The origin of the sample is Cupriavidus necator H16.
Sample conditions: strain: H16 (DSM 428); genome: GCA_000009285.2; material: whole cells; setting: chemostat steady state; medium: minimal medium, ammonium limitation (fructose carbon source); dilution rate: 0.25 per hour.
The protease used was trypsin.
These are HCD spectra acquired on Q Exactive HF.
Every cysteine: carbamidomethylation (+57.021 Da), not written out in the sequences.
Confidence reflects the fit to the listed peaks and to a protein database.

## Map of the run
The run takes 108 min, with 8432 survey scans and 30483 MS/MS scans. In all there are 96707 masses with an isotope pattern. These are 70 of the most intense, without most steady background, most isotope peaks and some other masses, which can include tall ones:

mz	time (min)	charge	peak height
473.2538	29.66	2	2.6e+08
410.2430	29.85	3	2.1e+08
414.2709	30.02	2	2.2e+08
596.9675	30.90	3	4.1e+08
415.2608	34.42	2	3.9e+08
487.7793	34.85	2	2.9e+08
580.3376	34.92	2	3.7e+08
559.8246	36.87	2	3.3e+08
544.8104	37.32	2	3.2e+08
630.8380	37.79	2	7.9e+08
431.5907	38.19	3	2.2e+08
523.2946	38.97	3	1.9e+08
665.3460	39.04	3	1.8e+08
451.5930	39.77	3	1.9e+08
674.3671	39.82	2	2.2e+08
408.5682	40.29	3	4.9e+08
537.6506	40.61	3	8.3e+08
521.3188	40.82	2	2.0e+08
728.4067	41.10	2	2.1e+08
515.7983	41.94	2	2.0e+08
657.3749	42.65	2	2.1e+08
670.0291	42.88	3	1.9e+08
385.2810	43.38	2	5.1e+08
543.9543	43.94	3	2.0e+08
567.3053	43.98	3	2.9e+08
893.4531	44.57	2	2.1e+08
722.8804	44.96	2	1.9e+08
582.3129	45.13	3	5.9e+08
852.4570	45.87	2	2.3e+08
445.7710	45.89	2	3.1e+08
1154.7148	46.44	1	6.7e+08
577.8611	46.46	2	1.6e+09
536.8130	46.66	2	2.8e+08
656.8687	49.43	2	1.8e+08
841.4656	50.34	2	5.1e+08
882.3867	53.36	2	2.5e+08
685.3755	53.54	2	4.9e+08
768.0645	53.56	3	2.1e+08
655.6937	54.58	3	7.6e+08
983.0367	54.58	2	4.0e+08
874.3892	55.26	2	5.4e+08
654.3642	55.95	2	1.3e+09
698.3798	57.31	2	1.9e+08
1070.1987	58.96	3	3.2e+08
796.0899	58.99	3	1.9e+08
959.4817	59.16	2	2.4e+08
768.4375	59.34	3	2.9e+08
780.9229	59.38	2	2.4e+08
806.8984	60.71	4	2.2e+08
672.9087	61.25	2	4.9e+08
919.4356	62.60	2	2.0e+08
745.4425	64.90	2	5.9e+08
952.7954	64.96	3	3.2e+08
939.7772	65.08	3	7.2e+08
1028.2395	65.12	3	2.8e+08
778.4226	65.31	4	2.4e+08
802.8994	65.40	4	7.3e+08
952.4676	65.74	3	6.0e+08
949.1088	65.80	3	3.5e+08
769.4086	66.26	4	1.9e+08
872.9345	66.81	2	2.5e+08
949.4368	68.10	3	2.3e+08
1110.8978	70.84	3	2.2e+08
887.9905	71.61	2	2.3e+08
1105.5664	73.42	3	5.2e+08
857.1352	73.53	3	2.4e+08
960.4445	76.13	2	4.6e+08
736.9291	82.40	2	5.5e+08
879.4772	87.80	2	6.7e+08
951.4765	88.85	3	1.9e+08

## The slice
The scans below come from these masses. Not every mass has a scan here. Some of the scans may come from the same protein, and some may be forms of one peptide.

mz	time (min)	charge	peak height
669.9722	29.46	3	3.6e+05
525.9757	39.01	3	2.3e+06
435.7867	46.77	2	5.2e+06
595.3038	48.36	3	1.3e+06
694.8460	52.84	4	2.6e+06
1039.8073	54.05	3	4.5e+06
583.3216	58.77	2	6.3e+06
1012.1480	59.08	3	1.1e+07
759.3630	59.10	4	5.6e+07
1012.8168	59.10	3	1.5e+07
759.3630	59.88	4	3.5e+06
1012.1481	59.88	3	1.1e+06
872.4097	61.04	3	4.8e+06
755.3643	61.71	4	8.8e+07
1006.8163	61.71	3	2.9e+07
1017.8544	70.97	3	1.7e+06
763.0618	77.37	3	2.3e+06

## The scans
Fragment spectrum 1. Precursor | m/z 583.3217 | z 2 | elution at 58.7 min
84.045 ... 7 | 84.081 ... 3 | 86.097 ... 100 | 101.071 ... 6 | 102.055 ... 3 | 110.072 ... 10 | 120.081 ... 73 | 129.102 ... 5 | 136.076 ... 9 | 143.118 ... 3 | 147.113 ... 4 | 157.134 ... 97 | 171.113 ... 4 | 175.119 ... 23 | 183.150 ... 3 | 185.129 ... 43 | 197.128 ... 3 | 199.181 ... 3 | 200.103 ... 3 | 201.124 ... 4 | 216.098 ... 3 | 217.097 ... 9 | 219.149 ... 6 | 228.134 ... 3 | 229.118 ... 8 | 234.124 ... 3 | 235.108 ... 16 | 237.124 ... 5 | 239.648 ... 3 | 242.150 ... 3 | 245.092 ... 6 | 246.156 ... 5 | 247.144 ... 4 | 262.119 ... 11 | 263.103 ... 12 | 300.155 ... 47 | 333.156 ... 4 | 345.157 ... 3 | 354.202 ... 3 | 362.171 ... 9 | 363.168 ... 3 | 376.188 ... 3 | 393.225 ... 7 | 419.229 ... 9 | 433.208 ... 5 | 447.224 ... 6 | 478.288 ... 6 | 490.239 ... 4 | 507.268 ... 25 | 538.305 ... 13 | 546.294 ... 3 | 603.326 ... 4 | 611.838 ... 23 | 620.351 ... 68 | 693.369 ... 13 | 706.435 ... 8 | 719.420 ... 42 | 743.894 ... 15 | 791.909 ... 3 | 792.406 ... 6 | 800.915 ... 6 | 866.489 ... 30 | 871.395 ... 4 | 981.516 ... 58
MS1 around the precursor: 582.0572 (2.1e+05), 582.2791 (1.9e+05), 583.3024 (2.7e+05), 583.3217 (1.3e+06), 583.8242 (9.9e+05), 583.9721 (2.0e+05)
Best hit: ALDFVLNFAR
ID confidence: near certain
Alternatives: none found
Peak labels:
* 86.097 = immonium L/I
* 157.134 = a2
* 120.081 = immonium F
* 620.351 = y5
* 981.516 = y8
* 300.155 = b3
* 185.129 = b2
* 719.420 = y6
* 866.489 = y7
* 507.268 = y4
* 175.119 = y1
* 235.108 = internal DF-28
* 263.103 = internal DF
* 262.119 = internal NF
* 419.229 = a4
* 362.171 = internal DFV
* 229.118 = internal LD
* 393.225 = y3
* 447.224 = b4
* 219.149 = internal FV-28
* 246.156 = y2
* 333.156 = internal NFA
* 247.144 = internal FV
* 201.124 = internal LD-28
* 603.326 = y5-17
* 490.239 = y4-17
* 228.134 = internal LN
* 234.124 = internal NF-28
* 376.188 = internal LDF
* 546.294 = b5

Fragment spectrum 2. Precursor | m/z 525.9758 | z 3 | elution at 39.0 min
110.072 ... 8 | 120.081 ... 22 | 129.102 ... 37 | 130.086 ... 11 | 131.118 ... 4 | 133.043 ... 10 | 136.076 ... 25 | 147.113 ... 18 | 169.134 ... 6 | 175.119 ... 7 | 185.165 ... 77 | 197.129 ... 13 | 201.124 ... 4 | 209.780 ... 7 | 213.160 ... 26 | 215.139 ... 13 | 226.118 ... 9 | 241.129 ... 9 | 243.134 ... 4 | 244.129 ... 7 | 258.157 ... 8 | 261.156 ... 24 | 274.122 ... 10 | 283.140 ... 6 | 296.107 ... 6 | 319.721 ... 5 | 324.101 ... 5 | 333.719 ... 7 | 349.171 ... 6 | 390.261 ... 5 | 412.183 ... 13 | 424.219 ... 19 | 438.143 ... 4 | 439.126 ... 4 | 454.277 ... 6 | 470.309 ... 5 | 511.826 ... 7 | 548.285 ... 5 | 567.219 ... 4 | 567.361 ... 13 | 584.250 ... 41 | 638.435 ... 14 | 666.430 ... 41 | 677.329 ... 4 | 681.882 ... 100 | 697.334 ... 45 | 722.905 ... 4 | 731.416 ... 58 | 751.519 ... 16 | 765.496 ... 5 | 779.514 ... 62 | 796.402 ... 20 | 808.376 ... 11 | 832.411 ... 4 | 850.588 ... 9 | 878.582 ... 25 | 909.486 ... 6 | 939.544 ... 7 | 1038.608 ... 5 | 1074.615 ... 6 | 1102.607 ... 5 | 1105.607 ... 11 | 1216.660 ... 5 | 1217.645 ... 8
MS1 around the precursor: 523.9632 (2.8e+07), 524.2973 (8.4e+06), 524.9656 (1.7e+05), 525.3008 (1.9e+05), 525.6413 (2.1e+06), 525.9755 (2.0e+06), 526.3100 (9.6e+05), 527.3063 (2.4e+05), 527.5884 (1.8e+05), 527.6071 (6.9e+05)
Best hit: IVTRPVLVLCYNK selected as M+1
ID confidence: near certain
Alternatives: none found
Peak labels:
* 681.882 = y11(2+)
* 185.165 = a2
* 779.514 = b7
* 731.416 = y12(2+)
* 697.334 = y5
* 666.430 = b6
* 584.250 = y4
* 129.102 = y1-18
* 213.160 = b2
* 878.582 = b8
* 136.076 = immonium Y
* 261.156 = y2
* 796.402 = y6
* 424.219 = y3
* 147.113 = y1
* 751.519 = a7
* 638.435 = a6
* 567.361 = b5
* 197.129 = internal PV
* 1105.607 = y9
* 130.086 = y1-17
* 133.043 = immonium C(cam)
* 274.122 = internal LC
* 850.588 = a8
* 258.157 = internal TR
* 244.129 = y2-17
* 333.719 = b6(2+)
* 169.134 = internal PV-28
* 454.277 = internal VTRP
* 909.486 = y7
* 349.171 = y5(2+)
* 296.107 = internal CY-28
* 324.101 = internal CY
* 390.261 = b7(2+)
* 470.309 = b4
* 201.124 = internal VT
* 438.143 = internal CYN
* 567.219 = y4-17
* 722.905 = y12-17(2+)

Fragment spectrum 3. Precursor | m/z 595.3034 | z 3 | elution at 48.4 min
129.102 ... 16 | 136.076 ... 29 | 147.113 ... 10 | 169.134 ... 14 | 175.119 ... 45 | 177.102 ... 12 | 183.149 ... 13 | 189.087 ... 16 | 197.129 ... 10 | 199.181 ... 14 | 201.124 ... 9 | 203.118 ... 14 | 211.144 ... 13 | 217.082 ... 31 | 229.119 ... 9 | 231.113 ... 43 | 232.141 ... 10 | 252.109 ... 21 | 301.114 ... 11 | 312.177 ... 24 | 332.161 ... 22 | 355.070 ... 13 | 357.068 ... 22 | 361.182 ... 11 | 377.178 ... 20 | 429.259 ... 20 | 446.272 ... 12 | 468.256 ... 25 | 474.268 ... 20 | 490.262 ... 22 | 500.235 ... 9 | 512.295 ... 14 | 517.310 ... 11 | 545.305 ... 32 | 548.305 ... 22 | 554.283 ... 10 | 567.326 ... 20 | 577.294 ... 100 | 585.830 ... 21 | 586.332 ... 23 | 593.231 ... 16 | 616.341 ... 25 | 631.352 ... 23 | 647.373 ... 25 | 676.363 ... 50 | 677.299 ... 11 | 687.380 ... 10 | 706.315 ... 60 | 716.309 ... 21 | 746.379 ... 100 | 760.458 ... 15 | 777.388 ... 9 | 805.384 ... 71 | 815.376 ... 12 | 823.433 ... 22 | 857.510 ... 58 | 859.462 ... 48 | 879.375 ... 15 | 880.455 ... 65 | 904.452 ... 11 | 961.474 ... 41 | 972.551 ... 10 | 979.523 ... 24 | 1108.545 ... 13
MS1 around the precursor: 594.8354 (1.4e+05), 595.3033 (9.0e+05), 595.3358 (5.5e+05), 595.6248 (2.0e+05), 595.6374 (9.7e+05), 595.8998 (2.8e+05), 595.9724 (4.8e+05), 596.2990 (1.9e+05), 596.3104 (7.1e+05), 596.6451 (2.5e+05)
Best hit: NHPDELVVGFVSISDR
ID confidence: near certain
Alternatives: none found
Peak labels:
* 577.294 = y5
* 805.384 = b7
* 880.455 = y8
* 706.315 = b6
* 676.363 = y6
* 175.119 = y1
* 961.474 = b9
* 979.523 = y9
* 490.262 = y4
* 823.433 = y7
* 252.109 = b2
* 377.178 = y3
* 593.231 = b5
* 1108.545 = b10
* 904.452 = b8
* 554.283 = internal PDELV
* 777.388 = a7

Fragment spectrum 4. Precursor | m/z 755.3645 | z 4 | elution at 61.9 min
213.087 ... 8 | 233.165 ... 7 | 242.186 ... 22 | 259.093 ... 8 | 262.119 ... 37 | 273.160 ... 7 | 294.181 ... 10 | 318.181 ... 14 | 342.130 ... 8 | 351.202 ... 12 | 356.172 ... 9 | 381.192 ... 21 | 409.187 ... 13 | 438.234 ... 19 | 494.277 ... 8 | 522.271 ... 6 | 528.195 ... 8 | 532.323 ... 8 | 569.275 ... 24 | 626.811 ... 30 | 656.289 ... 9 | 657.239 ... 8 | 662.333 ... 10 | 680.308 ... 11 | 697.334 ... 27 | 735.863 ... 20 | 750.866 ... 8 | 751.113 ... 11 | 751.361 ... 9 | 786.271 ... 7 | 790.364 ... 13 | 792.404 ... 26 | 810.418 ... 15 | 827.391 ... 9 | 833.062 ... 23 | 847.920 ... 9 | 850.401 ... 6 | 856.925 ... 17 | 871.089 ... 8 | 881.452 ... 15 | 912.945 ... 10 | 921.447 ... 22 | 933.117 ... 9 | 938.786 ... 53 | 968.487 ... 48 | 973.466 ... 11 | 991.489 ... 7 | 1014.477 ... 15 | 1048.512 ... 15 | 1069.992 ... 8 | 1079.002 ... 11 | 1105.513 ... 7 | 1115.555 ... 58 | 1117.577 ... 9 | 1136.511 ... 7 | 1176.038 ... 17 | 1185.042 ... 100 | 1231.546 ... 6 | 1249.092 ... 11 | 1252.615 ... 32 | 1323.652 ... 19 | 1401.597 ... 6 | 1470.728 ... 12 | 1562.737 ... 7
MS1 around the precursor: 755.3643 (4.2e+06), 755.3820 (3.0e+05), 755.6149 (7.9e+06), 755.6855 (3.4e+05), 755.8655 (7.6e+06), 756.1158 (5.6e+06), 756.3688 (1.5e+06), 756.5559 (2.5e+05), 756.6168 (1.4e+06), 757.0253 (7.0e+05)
Best hit: GFGFIKPDEGEEELFAHFSAIQMSGFK
ID confidence: near certain
Alternatives: none found
Peak labels:
* 1185.042 = y21(2+)
* 1115.555 = y10
* 938.786 = y25(3+)
* 968.487 = y9
* 262.119 = b3
* 1252.615 = y11
* 626.811 = y11(2+)
* 697.334 = y6
* 792.404 = y14(2+)
* 569.275 = y5
* 833.062 = y22(3+)
* 242.186 = internal IK
* 921.447 = y16(2+)
* 381.192 = a4
* 735.863 = y13(2+)
* 438.234 = y4
* 1323.652 = y12
* 856.925 = y15(2+)
* 1176.038 = y21-18(2+)
* 810.418 = y7
* 1014.477 = y18(2+)
* 1048.512 = b10
* 881.452 = y8
* 318.181 = internal GFI
* 790.364 = y21(3+)
* 409.187 = b4
* 1470.728 = y13
* 351.202 = y3
* 1079.002 = y19(2+)
* 1249.092 = y22(2+)
* 680.308 = y6-17
* 751.113 = p-17(4+)
* 662.333 = y12(2+)
* 294.181 = y2
* 847.920 = y15-18(2+)
* 751.361 = p-17(4+) M+1
* 356.172 = internal FAH
* 494.277 = a5
* 1069.992 = y19-18(2+)
* 528.195 = internal PDEGE
* 259.093 = internal EE
* 213.087 = internal PD
* 342.130 = internal PDE
* 657.239 = internal PDEGEE
* 750.866 = p-18(4+)
* 991.489 = b9
* 1136.511 = y20(2+)
* 522.271 = b5

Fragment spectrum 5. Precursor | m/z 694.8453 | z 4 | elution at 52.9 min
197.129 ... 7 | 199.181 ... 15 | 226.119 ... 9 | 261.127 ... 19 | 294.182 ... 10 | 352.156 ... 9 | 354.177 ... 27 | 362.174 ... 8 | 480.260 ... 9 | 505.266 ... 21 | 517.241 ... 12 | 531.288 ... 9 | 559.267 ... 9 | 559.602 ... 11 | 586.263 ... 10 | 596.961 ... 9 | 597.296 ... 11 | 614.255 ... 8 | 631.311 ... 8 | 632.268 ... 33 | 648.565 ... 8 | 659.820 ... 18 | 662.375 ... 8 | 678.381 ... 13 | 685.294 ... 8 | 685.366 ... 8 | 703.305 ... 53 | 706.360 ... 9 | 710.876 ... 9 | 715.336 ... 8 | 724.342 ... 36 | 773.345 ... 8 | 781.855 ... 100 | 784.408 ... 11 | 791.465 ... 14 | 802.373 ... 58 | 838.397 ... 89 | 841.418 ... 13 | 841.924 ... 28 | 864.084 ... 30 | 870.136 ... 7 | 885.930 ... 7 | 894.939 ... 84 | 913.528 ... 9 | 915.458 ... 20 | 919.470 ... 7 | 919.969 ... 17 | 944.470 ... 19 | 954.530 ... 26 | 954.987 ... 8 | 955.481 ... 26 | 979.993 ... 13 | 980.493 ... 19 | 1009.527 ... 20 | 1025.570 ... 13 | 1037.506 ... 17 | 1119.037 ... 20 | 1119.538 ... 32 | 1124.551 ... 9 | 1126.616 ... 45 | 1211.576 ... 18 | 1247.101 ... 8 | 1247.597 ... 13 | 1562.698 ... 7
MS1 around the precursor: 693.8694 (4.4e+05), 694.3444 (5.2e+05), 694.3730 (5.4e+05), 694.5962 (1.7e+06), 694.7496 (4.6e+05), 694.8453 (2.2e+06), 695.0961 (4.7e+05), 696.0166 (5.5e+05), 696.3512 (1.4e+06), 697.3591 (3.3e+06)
Best hit: AIPAGQYDAVLIDEGHDFRPEWFK selected as M+2
ID confidence: near certain
Alternatives: none found
Peak labels:
* 781.855 = y12(2+)
* 838.397 = y13(2+)
* 894.939 = y14(2+)
* 724.342 = y11(2+)
* 632.268 = internal PAGQYD
* 1119.538 = y18(2+) M+1
* 864.084 = y22(3+)
* 354.177 = internal PAGQ
* 505.266 = y7(2+)
* 1119.037 = y18(2+)
* 1009.527 = y7
* 944.470 = y15(2+)
* 980.493 = y16(2+) M+1
* 1211.576 = y20(2+)
* 659.820 = y10(2+)
* 1037.506 = y17(2+)
* 1247.597 = y21(2+) M+1
* 979.993 = y16(2+)
* 517.241 = internal PAGQY
* 597.296 = y14(3+) M+1
* 559.602 = y13(3+) M+1
* 294.182 = y2
* 226.119 = internal PAG
* 706.360 = y5
* 1124.551 = y8
* 559.267 = y13(3+)
* 480.260 = y3
* 596.961 = y14(3+)
* 773.345 = y12-17(2+)
* 1247.101 = y21(2+)
* 715.336 = y11-18(2+)
* 631.311 = y9(2+)
* 885.930 = y14-18(2+)
* 1562.698 = y12

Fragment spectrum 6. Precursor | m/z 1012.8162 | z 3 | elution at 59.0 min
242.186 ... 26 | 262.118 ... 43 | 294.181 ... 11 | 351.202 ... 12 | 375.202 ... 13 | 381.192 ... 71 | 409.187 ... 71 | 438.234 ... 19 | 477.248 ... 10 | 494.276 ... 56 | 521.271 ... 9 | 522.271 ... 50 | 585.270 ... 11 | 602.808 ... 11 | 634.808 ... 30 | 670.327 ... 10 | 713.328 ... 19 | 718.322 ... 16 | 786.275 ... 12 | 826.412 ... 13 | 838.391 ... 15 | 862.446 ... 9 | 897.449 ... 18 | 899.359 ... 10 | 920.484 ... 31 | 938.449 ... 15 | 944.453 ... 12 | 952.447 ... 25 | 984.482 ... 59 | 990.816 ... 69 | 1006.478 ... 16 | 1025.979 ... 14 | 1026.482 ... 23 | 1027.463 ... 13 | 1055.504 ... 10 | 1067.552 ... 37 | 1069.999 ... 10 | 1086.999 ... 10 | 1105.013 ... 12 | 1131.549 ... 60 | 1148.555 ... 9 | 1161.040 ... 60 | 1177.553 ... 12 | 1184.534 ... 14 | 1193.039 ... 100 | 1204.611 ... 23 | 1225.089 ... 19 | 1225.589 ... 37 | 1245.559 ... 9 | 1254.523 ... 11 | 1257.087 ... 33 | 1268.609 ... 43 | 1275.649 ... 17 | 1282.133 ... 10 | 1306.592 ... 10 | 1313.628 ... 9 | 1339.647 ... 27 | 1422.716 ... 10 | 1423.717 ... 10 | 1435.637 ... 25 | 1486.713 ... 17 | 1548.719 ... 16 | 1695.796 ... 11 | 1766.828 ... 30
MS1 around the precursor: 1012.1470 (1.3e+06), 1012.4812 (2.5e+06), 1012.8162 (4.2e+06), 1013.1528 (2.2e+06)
Best hit: GFGFIKPDEGEEELFAHFSAIQM[+15.9949]SGFK selected as M+2
ID confidence: near certain
Alternatives: none found
Peak labels:
* 1193.039 = y21(2+)
* 409.187 = b4
* 381.192 = a4
* 990.816 = p-64(3+)
* 1161.040 = y21-64(2+)
* 1131.549 = y10
* 984.482 = y9
* 494.276 = a5
* 522.271 = b5
* 262.118 = b3
* 1268.609 = y11
* 1225.589 = b22(2+)
* 1067.552 = y10-64
* 1257.087 = y22(2+)
* 920.484 = y9-64
* 1766.828 = b16
* 634.808 = y11(2+)
* 1339.647 = y12
* 242.186 = internal IK
* 952.447 = b17(2+)
* 1435.637 = b13
* 1204.611 = y11-64
* 1026.482 = b18(2+) M+1
* 1225.089 = y22-64(2+)
* 438.234 = y4
* 713.328 = y6
* 897.449 = y8
* 1486.713 = y13
* 1275.649 = y12-64
* 1548.719 = b14
* 1006.478 = p-17(3+)
* 718.322 = b13(2+)
* 1184.534 = y21-17(2+)
* 1025.979 = b18(2+)
* 826.412 = y7
* 351.202 = y3
* 1105.013 = b20(2+)
* 1177.553 = b11
* 585.270 = y5
* 294.181 = y2
* 602.808 = y11-64(2+)
* 1695.796 = b15
* 670.327 = y12(2+)
* 1423.717 = y13-64 M+1
* 1422.716 = y13-64
* 1086.999 = y19(2+)
* 1306.592 = b12
* 862.446 = b8
* 1313.628 = y23(2+)
* 521.271 = y5-64

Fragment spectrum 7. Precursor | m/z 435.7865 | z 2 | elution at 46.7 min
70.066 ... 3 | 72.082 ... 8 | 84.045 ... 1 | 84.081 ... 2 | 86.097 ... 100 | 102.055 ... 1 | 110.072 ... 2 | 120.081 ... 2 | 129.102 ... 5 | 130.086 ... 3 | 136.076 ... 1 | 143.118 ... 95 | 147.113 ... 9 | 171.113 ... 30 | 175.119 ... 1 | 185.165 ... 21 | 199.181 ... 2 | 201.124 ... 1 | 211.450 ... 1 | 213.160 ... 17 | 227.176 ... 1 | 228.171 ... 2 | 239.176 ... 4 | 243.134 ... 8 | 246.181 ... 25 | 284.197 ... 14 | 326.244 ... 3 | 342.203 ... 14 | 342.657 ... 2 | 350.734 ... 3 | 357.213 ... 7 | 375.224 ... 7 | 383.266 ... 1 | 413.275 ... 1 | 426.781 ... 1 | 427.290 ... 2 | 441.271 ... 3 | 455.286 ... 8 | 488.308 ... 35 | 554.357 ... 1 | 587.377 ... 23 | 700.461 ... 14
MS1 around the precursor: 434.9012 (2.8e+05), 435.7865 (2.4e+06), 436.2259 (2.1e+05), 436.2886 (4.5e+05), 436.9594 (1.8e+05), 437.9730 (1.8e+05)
Best hit: GLLVLEVK
ID confidence: near certain
Alternatives: none found
Peak labels:
* 86.097 = immonium L/I
* 143.118 = a2
* 488.308 = y4
* 171.113 = b2
* 246.181 = y2
* 587.377 = y5
* 185.165 = internal LV-28
* 213.160 = internal LV
* 700.461 = y6
* 284.197 = b3
* 342.203 = internal VLE
* 147.113 = y1
* 72.082 = immonium V
* 455.286 = internal LVLE
* 243.134 = internal LE
* 357.213 = y3-18
* 375.224 = y3
* 129.102 = y1-18
* 326.244 = internal LLV
* 130.086 = y1-17
* 441.271 = internal VLEV
* 350.734 = y6(2+)
* 84.081 = immonium K-17
* 228.171 = y2-18
* 199.181 = internal LL-28
* 383.266 = b4
* 426.781 = p-18(2+)
* 227.176 = internal LL
* 102.055 = immonium E
* 84.045 = immonium E-18

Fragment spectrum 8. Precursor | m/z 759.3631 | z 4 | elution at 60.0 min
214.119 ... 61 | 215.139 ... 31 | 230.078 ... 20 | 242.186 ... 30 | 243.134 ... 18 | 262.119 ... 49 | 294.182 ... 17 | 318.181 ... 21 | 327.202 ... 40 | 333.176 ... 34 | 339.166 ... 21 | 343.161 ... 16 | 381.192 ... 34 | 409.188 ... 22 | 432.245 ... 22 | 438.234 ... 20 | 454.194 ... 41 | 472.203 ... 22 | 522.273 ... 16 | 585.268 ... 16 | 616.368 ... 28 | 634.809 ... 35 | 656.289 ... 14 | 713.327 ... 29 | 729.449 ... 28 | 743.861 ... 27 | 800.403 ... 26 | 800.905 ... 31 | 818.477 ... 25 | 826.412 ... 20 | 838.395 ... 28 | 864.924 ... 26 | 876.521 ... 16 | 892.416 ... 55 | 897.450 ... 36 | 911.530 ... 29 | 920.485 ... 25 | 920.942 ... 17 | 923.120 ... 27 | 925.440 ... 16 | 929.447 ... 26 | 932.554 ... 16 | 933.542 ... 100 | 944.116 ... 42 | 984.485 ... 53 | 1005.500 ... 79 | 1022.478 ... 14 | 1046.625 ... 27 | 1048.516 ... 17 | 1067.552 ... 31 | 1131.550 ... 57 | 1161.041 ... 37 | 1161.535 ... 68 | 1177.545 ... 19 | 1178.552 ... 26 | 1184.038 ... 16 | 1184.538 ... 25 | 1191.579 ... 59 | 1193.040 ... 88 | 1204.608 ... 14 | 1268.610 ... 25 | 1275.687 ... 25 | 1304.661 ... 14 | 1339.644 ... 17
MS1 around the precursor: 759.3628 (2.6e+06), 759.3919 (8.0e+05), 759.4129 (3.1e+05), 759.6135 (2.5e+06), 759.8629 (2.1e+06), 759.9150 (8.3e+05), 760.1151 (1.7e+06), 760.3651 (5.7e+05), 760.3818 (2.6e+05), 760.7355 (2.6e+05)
Compared with scan 4, this peptide measures about 15.99 Da heavier. Recurring here: scan 4's b3, b4, b5, b10, y2 and y4. Shifted by that mass: scan 4's y5 to 585.268, y6 to 713.327, y7 to 826.412, y8 to 897.450, y9 to 984.485.
Best hit: GFGFIKPDEGEEELFAHFSAIQM[+15.9949]SGFK
ID confidence: near certain
Alternatives: none found
Peak labels:
* 1193.040 = y21(2+)
* 1161.535 = y21-64(2+) M+1
* 1131.550 = y10
* 984.485 = y9
* 262.119 = b3
* 944.116 = y25(3+)
* 1161.041 = y21-64(2+)
* 897.450 = y8
* 634.809 = y11(2+)
* 381.192 = a4
* 800.905 = y14(2+) M+1
* 1067.552 = y10-64
* 215.139 = internal EL-28
* 242.186 = internal IK
* 713.327 = y6
* 838.395 = y22(3+)
* 743.861 = y13(2+)
* 929.447 = y16(2+)
* 864.924 = y15(2+)
* 1178.552 = b11 M+1
* 800.403 = y14(2+)
* 1184.538 = y21-18(2+) M+1
* 1268.610 = y11
* 920.485 = y9-64
* 409.188 = b4
* 318.181 = internal GFI
* 826.412 = y7
* 438.234 = y4
* 1177.545 = b11
* 243.134 = internal EL
* 294.182 = y2
* 1339.644 = y12
* 1048.516 = b10
* 585.268 = y5
* 1184.038 = y21-18(2+)
* 522.273 = b5
* 1022.478 = y18(2+)
* 1204.608 = y11-64

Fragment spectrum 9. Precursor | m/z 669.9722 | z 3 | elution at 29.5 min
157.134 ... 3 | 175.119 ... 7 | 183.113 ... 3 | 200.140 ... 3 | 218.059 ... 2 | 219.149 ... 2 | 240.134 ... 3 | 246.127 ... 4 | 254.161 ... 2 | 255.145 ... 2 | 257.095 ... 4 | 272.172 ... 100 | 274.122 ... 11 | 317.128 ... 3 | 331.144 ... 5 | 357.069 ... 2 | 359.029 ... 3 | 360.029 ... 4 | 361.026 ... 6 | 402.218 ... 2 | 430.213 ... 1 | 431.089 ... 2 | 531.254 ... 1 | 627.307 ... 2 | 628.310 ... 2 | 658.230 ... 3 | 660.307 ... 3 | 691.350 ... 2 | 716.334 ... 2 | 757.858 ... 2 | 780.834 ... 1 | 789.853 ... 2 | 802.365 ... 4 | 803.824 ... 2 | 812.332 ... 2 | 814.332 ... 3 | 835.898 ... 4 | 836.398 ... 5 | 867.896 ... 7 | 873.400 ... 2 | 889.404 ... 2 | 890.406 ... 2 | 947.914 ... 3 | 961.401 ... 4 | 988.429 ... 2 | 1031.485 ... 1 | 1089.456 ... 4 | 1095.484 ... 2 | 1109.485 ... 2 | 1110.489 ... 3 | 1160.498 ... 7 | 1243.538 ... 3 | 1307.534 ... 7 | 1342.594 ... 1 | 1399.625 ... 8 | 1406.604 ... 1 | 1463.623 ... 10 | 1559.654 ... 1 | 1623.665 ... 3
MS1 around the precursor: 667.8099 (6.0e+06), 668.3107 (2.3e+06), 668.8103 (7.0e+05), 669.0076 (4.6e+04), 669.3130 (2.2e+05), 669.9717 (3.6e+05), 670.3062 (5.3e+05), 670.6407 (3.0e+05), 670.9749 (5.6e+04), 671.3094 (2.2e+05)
Best hit: LCGVM[+15.9949]AQFRPEGDSGDPR
ID confidence: very likely
Alternatives: none found
Peak labels:
* 272.172 = y2
* 274.122 = b2
* 867.896 = y16(2+)
* 175.119 = y1
* 836.398 = y16-64(2+) M+1
* 331.144 = b3
* 835.898 = y16-64(2+)
* 246.127 = a2
* 317.128 = internal CGV
* 947.914 = y17(2+)
* 814.332 = y8-18
* 402.218 = a4
* 255.145 = y2-17
* 789.853 = y14(2+)
* 254.161 = y2-18
* 218.059 = internal CG
* 716.334 = y13(2+)
* 757.858 = y14-64(2+)
* 430.213 = b4
* 531.254 = y5

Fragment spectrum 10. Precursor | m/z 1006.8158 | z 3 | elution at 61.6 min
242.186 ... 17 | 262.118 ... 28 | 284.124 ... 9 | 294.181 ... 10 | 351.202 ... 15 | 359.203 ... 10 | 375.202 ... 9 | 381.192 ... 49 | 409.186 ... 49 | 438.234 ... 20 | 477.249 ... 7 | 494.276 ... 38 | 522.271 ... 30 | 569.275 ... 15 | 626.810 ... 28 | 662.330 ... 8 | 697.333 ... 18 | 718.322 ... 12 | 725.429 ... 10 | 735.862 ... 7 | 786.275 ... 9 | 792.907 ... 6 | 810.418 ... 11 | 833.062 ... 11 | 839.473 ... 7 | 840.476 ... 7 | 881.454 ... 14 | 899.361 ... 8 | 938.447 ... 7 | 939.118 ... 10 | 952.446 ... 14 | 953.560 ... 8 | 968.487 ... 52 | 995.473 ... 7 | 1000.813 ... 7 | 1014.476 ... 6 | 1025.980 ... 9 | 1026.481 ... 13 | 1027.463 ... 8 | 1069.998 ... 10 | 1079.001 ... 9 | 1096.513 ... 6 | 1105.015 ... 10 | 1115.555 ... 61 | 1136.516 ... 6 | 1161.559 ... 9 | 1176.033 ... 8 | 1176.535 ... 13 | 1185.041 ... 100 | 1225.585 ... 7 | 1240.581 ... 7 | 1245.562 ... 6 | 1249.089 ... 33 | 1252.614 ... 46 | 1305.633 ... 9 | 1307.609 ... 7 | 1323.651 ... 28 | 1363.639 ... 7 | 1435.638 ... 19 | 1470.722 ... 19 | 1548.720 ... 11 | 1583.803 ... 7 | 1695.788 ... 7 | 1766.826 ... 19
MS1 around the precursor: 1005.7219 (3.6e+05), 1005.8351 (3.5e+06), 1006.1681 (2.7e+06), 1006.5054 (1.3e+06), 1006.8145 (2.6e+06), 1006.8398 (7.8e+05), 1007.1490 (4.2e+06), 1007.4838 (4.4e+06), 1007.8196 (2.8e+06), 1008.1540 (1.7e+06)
The same neutral mass as scan 4, in a different charge state and at about the same time. Shared peaks include scan 4's y12(2+), y13, y13(2+), y18(2+), y19(2+), y20(2+), y21(2+) and y22(2+).
Best hit: GFGFIKPDEGEEELFAHFSAIQMSGFK
ID confidence: near certain
Alternatives: none found
Peak labels:
* 1185.041 = y21(2+)
* 1115.555 = y10
* 968.487 = y9
* 409.186 = b4
* 381.192 = a4
* 1252.614 = y11
* 494.276 = a5
* 1249.089 = y22(2+)
* 522.271 = b5
* 262.118 = b3
* 626.810 = y11(2+)
* 1323.651 = y12
* 438.234 = y4
* 1470.722 = y13
* 1435.638 = b13
* 1766.826 = b16
* 697.333 = y6
* 242.186 = internal IK
* 569.275 = y5
* 351.202 = y3
* 881.454 = y8
* 952.446 = b17(2+)
* 1176.535 = y21-17(2+)
* 1026.481 = b18(2+) M+1
* 718.322 = b13(2+)
* 1548.720 = b14
* 810.418 = y7
* 294.181 = y2
* 1105.015 = b20(2+)
* 1069.998 = y19-18(2+)
* 1305.633 = y23(2+)
* 1079.001 = y19(2+)
* 1161.559 = b21(2+)
* 1025.980 = b18(2+)
* 662.330 = y12(2+)
* 1176.033 = y21-18(2+)
* 1225.585 = b22(2+)
* 735.862 = y13(2+)
* 1695.788 = b15
* 1240.581 = y22-17(2+)
* 1000.813 = p-18(3+)
* 1583.803 = y14
* 1136.516 = y20(2+)
* 1014.476 = y18(2+)

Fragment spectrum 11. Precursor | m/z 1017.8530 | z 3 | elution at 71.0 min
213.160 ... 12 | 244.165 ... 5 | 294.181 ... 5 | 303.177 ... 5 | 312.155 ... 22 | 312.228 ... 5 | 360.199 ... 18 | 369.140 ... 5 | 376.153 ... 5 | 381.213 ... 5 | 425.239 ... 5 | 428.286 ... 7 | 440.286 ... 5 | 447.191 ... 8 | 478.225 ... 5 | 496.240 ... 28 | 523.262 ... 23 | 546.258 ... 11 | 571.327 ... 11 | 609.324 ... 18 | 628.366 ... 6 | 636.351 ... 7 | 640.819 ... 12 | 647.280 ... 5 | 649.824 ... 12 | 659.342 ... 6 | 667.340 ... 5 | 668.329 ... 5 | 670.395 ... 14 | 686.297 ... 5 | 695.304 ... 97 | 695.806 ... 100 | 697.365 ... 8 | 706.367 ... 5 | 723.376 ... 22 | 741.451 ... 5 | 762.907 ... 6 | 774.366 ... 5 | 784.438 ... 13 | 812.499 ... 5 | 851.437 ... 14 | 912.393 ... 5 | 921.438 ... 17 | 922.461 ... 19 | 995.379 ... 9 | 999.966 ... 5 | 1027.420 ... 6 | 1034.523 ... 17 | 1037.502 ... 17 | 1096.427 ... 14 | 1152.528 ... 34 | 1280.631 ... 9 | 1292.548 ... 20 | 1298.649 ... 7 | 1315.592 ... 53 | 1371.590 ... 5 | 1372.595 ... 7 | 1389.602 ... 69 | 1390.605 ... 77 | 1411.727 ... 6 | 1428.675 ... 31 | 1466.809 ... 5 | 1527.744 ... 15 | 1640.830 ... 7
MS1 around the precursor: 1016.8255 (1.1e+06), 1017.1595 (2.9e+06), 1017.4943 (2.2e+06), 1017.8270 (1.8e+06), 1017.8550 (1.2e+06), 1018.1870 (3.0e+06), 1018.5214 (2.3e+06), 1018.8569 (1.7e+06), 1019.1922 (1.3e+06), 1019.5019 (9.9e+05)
Best hit: LVVQMVNPESNSLLVLYDDAQSIYGGAR
ID confidence: near certain
Alternatives: none found
Peak labels:
* 1315.592 = y12
* 1152.528 = y11
* 1428.675 = y13
* 523.262 = y5
* 723.376 = y7
* 360.199 = y4
* 1037.502 = y10
* 1527.744 = y14
* 670.395 = b6
* 851.437 = y8
* 784.438 = b7
* 213.160 = b2
* 571.327 = b5
* 1280.631 = b12-18
* 1298.649 = b12
* 1640.830 = y15
* 636.351 = y6
* 1411.727 = b13
* 440.286 = b4
* 303.177 = y3
* 312.228 = b3

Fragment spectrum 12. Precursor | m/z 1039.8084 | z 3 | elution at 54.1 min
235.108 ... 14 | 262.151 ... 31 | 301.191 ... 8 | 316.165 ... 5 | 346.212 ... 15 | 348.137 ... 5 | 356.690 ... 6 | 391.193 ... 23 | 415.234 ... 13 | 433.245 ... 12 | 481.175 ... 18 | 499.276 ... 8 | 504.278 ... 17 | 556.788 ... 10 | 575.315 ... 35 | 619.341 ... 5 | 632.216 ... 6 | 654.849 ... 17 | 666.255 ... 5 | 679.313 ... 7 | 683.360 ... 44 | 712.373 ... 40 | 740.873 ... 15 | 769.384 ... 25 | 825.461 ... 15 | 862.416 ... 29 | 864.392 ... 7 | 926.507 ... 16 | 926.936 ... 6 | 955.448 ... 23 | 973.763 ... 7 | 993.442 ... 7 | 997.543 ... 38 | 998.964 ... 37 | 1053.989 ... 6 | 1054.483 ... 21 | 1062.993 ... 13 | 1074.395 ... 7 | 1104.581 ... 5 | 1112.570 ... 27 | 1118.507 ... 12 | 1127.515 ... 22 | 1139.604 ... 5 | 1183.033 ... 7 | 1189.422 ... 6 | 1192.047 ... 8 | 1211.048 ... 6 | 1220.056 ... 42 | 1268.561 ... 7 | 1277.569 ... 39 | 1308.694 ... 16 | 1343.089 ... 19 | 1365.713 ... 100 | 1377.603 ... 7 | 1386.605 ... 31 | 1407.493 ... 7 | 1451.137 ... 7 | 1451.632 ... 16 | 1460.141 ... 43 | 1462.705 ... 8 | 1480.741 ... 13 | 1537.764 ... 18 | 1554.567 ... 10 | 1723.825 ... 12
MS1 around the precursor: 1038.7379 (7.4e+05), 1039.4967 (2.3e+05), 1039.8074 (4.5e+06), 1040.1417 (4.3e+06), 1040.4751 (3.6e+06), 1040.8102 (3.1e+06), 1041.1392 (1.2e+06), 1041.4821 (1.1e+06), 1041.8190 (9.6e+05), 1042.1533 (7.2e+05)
Best hit: unknown

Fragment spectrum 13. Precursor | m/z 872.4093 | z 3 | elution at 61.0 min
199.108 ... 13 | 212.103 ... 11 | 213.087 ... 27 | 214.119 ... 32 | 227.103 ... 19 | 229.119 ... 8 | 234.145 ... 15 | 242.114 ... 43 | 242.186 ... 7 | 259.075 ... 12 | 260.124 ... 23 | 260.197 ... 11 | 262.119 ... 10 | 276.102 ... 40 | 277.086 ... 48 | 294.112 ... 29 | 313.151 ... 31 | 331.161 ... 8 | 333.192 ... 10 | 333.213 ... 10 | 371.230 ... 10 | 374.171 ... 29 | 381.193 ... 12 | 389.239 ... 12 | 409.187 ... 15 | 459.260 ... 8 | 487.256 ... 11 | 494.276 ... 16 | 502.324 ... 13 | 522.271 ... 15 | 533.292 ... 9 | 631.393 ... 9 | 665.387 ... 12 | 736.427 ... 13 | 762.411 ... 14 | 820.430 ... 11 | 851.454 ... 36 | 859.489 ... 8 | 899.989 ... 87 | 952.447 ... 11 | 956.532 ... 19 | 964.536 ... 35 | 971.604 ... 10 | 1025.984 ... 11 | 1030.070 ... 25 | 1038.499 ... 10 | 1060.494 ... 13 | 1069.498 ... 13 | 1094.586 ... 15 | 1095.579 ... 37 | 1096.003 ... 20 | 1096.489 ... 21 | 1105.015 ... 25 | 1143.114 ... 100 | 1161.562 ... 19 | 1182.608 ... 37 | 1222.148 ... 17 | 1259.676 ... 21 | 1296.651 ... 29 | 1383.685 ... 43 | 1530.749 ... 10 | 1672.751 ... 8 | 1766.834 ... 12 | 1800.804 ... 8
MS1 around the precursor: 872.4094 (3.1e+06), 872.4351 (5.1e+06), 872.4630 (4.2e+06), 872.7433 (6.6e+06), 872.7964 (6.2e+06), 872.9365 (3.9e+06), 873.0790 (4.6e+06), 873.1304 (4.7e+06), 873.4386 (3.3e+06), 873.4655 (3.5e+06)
Compared with scan 8, the neutral mass is about 419.22 Da lighter. Recurring here: scan 8's b3, b4 and b5. Shifted by that mass: that scan's y6 to 294.112 (y2 here).
Best hit: GFGFIKPDEGEEELFAHFSAIQM[+15.9949]
ID confidence: very likely
Alternatives: none found
Peak labels:
* 277.086 = y2-17
* 276.102 = y2-18
* 294.112 = y2
* 1105.015 = b20(2+)
* 1096.003 = b20-18(2+)
* 1161.562 = b21(2+)
* 494.276 = a5
* 409.187 = b4
* 522.271 = b5
* 1069.498 = b19(2+)
* 1060.494 = b19-18(2+)
* 1766.834 = b16
* 381.193 = a4
* 952.447 = b17(2+)
* 1025.984 = b18(2+)
* 262.119 = b3

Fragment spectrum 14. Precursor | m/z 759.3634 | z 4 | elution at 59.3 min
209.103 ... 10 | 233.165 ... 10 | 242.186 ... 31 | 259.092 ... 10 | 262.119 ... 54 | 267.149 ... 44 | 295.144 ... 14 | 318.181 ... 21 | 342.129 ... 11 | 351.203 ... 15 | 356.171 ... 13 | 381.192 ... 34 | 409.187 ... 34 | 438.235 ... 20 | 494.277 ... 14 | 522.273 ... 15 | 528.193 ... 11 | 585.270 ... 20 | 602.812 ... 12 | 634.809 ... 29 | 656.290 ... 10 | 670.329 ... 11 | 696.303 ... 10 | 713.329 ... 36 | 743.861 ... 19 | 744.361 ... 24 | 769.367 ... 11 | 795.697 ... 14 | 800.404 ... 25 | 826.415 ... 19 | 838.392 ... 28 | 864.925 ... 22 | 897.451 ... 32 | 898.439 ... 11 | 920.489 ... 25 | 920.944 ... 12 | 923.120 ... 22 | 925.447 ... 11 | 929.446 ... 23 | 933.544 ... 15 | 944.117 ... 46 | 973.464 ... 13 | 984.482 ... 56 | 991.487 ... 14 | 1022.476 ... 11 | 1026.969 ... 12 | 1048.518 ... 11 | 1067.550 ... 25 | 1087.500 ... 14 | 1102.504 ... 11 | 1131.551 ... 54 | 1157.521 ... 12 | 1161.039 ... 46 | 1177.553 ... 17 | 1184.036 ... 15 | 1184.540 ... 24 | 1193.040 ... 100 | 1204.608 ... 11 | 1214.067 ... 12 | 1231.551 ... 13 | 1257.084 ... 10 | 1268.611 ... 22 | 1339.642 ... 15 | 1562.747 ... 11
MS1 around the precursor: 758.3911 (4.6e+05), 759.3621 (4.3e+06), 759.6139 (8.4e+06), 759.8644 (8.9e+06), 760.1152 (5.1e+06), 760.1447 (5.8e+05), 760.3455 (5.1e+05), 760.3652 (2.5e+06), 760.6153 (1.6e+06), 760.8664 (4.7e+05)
The same precursor as scan 8. The peaks in common include that scan's y13(2+), y14(2+), y15(2+), y16(2+), y18(2+), y21(2+), y22(3+) and y25(3+).
Best hit: GFGFIKPDEGEEELFAHFSAIQM[+15.9949]SGFK
ID confidence: near certain
Alternatives: none found
Peak labels:
* 1193.040 = y21(2+)
* 984.482 = y9
* 1131.551 = y10
* 262.119 = b3
* 944.117 = y25(3+)
* 1161.039 = y21-64(2+)
* 713.329 = y6
* 381.192 = a4
* 409.187 = b4
* 897.451 = y8
* 242.186 = internal IK
* 634.809 = y11(2+)
* 838.392 = y22(3+)
* 800.404 = y14(2+)
* 920.489 = y9-64
* 1067.550 = y10-64
* 1184.540 = y21-18(2+) M+1
* 744.361 = y13(2+) M+1
* 929.446 = y16(2+)
* 1268.611 = y11
* 864.925 = y15(2+)
* 318.181 = internal GFI
* 438.235 = y4
* 585.270 = y5
* 826.415 = y7
* 743.861 = y13(2+)
* 1177.553 = b11
* 1339.642 = y12
* 522.273 = b5
* 1184.036 = y21-18(2+)
* 351.203 = y3
* 991.487 = b9
* 494.277 = a5
* 795.697 = y21(3+)
* 356.171 = internal FAH
* 602.812 = y11-64(2+)
* 670.329 = y12(2+)
* 1048.518 = b10
* 528.193 = internal PDEGE
* 1204.608 = y11-64
* 342.129 = internal PDE
* 1022.476 = y18(2+)
* 209.103 = internal AH
* 696.303 = y6-17
* 1257.084 = y22(2+)
* 259.092 = internal EE

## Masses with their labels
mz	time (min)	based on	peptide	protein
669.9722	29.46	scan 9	LCGVM[+15.9949]AQFRPEGDSGDPR	DUF3579 domain-containing protein (Q0K782)
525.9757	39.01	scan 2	IVTRPVLVLCYNK selected as M+1	DNA helicase II (Q0K6B1)
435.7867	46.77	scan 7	GLLVLEVK	DNA helicase II (Q0K6B1)
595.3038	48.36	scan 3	NHPDELVVGFVSISDR	mog
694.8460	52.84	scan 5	AIPAGQYDAVLIDEGHDFRPEWFK selected as M+2	DNA helicase II (Q0K6B1)
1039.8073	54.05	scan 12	no label	-
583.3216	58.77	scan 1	ALDFVLNFAR	DUF3579 domain-containing protein (Q0K782)
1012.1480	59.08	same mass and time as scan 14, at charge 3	GFGFIKPDEGEEELFAHFSAIQM[+15.9949]SGFK	Cold shock-like protein CspA (Q0K792)
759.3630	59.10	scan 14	GFGFIKPDEGEEELFAHFSAIQM[+15.9949]SGFK	Cold shock-like protein CspA (Q0K792)
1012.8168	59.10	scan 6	GFGFIKPDEGEEELFAHFSAIQM[+15.9949]SGFK selected as M+2	Cold shock-like protein CspA (Q0K792)
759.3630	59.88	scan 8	GFGFIKPDEGEEELFAHFSAIQM[+15.9949]SGFK	Cold shock-like protein CspA (Q0K792)
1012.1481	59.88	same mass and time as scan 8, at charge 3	GFGFIKPDEGEEELFAHFSAIQM[+15.9949]SGFK	Cold shock-like protein CspA (Q0K792)
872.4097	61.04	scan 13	GFGFIKPDEGEEELFAHFSAIQM[+15.9949]	Cold shock-like protein CspA (Q0K792)
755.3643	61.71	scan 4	GFGFIKPDEGEEELFAHFSAIQMSGFK	Cold shock-like protein CspA (Q0K792)
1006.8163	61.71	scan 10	GFGFIKPDEGEEELFAHFSAIQMSGFK	Cold shock-like protein CspA (Q0K792)
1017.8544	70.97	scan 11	LVVQMVNPESNSLLVLYDDAQSIYGGAR	DNA helicase II (Q0K6B1)
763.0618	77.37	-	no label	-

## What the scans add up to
- Scans 1 and 9: 2 peptides of DUF3579 domain-containing protein (H16_A3064, Q0K782). These scans cover residues 29-46 and 77-86 of its 99 residues.
- Scans 2, 5, 7 and 11: 4 peptides of DNA helicase II (H16_A3391, Q0K6B1). These scans cover residues 59-66, 272-284 and 348-399 of its 610 residues.
- Scans 4, 6, 8, 10, 13 and 14: 2 peptides of Cold shock-like protein CspA (H16_A3054, Q0K792). These scans cover residues 14-40 of its 68 residues.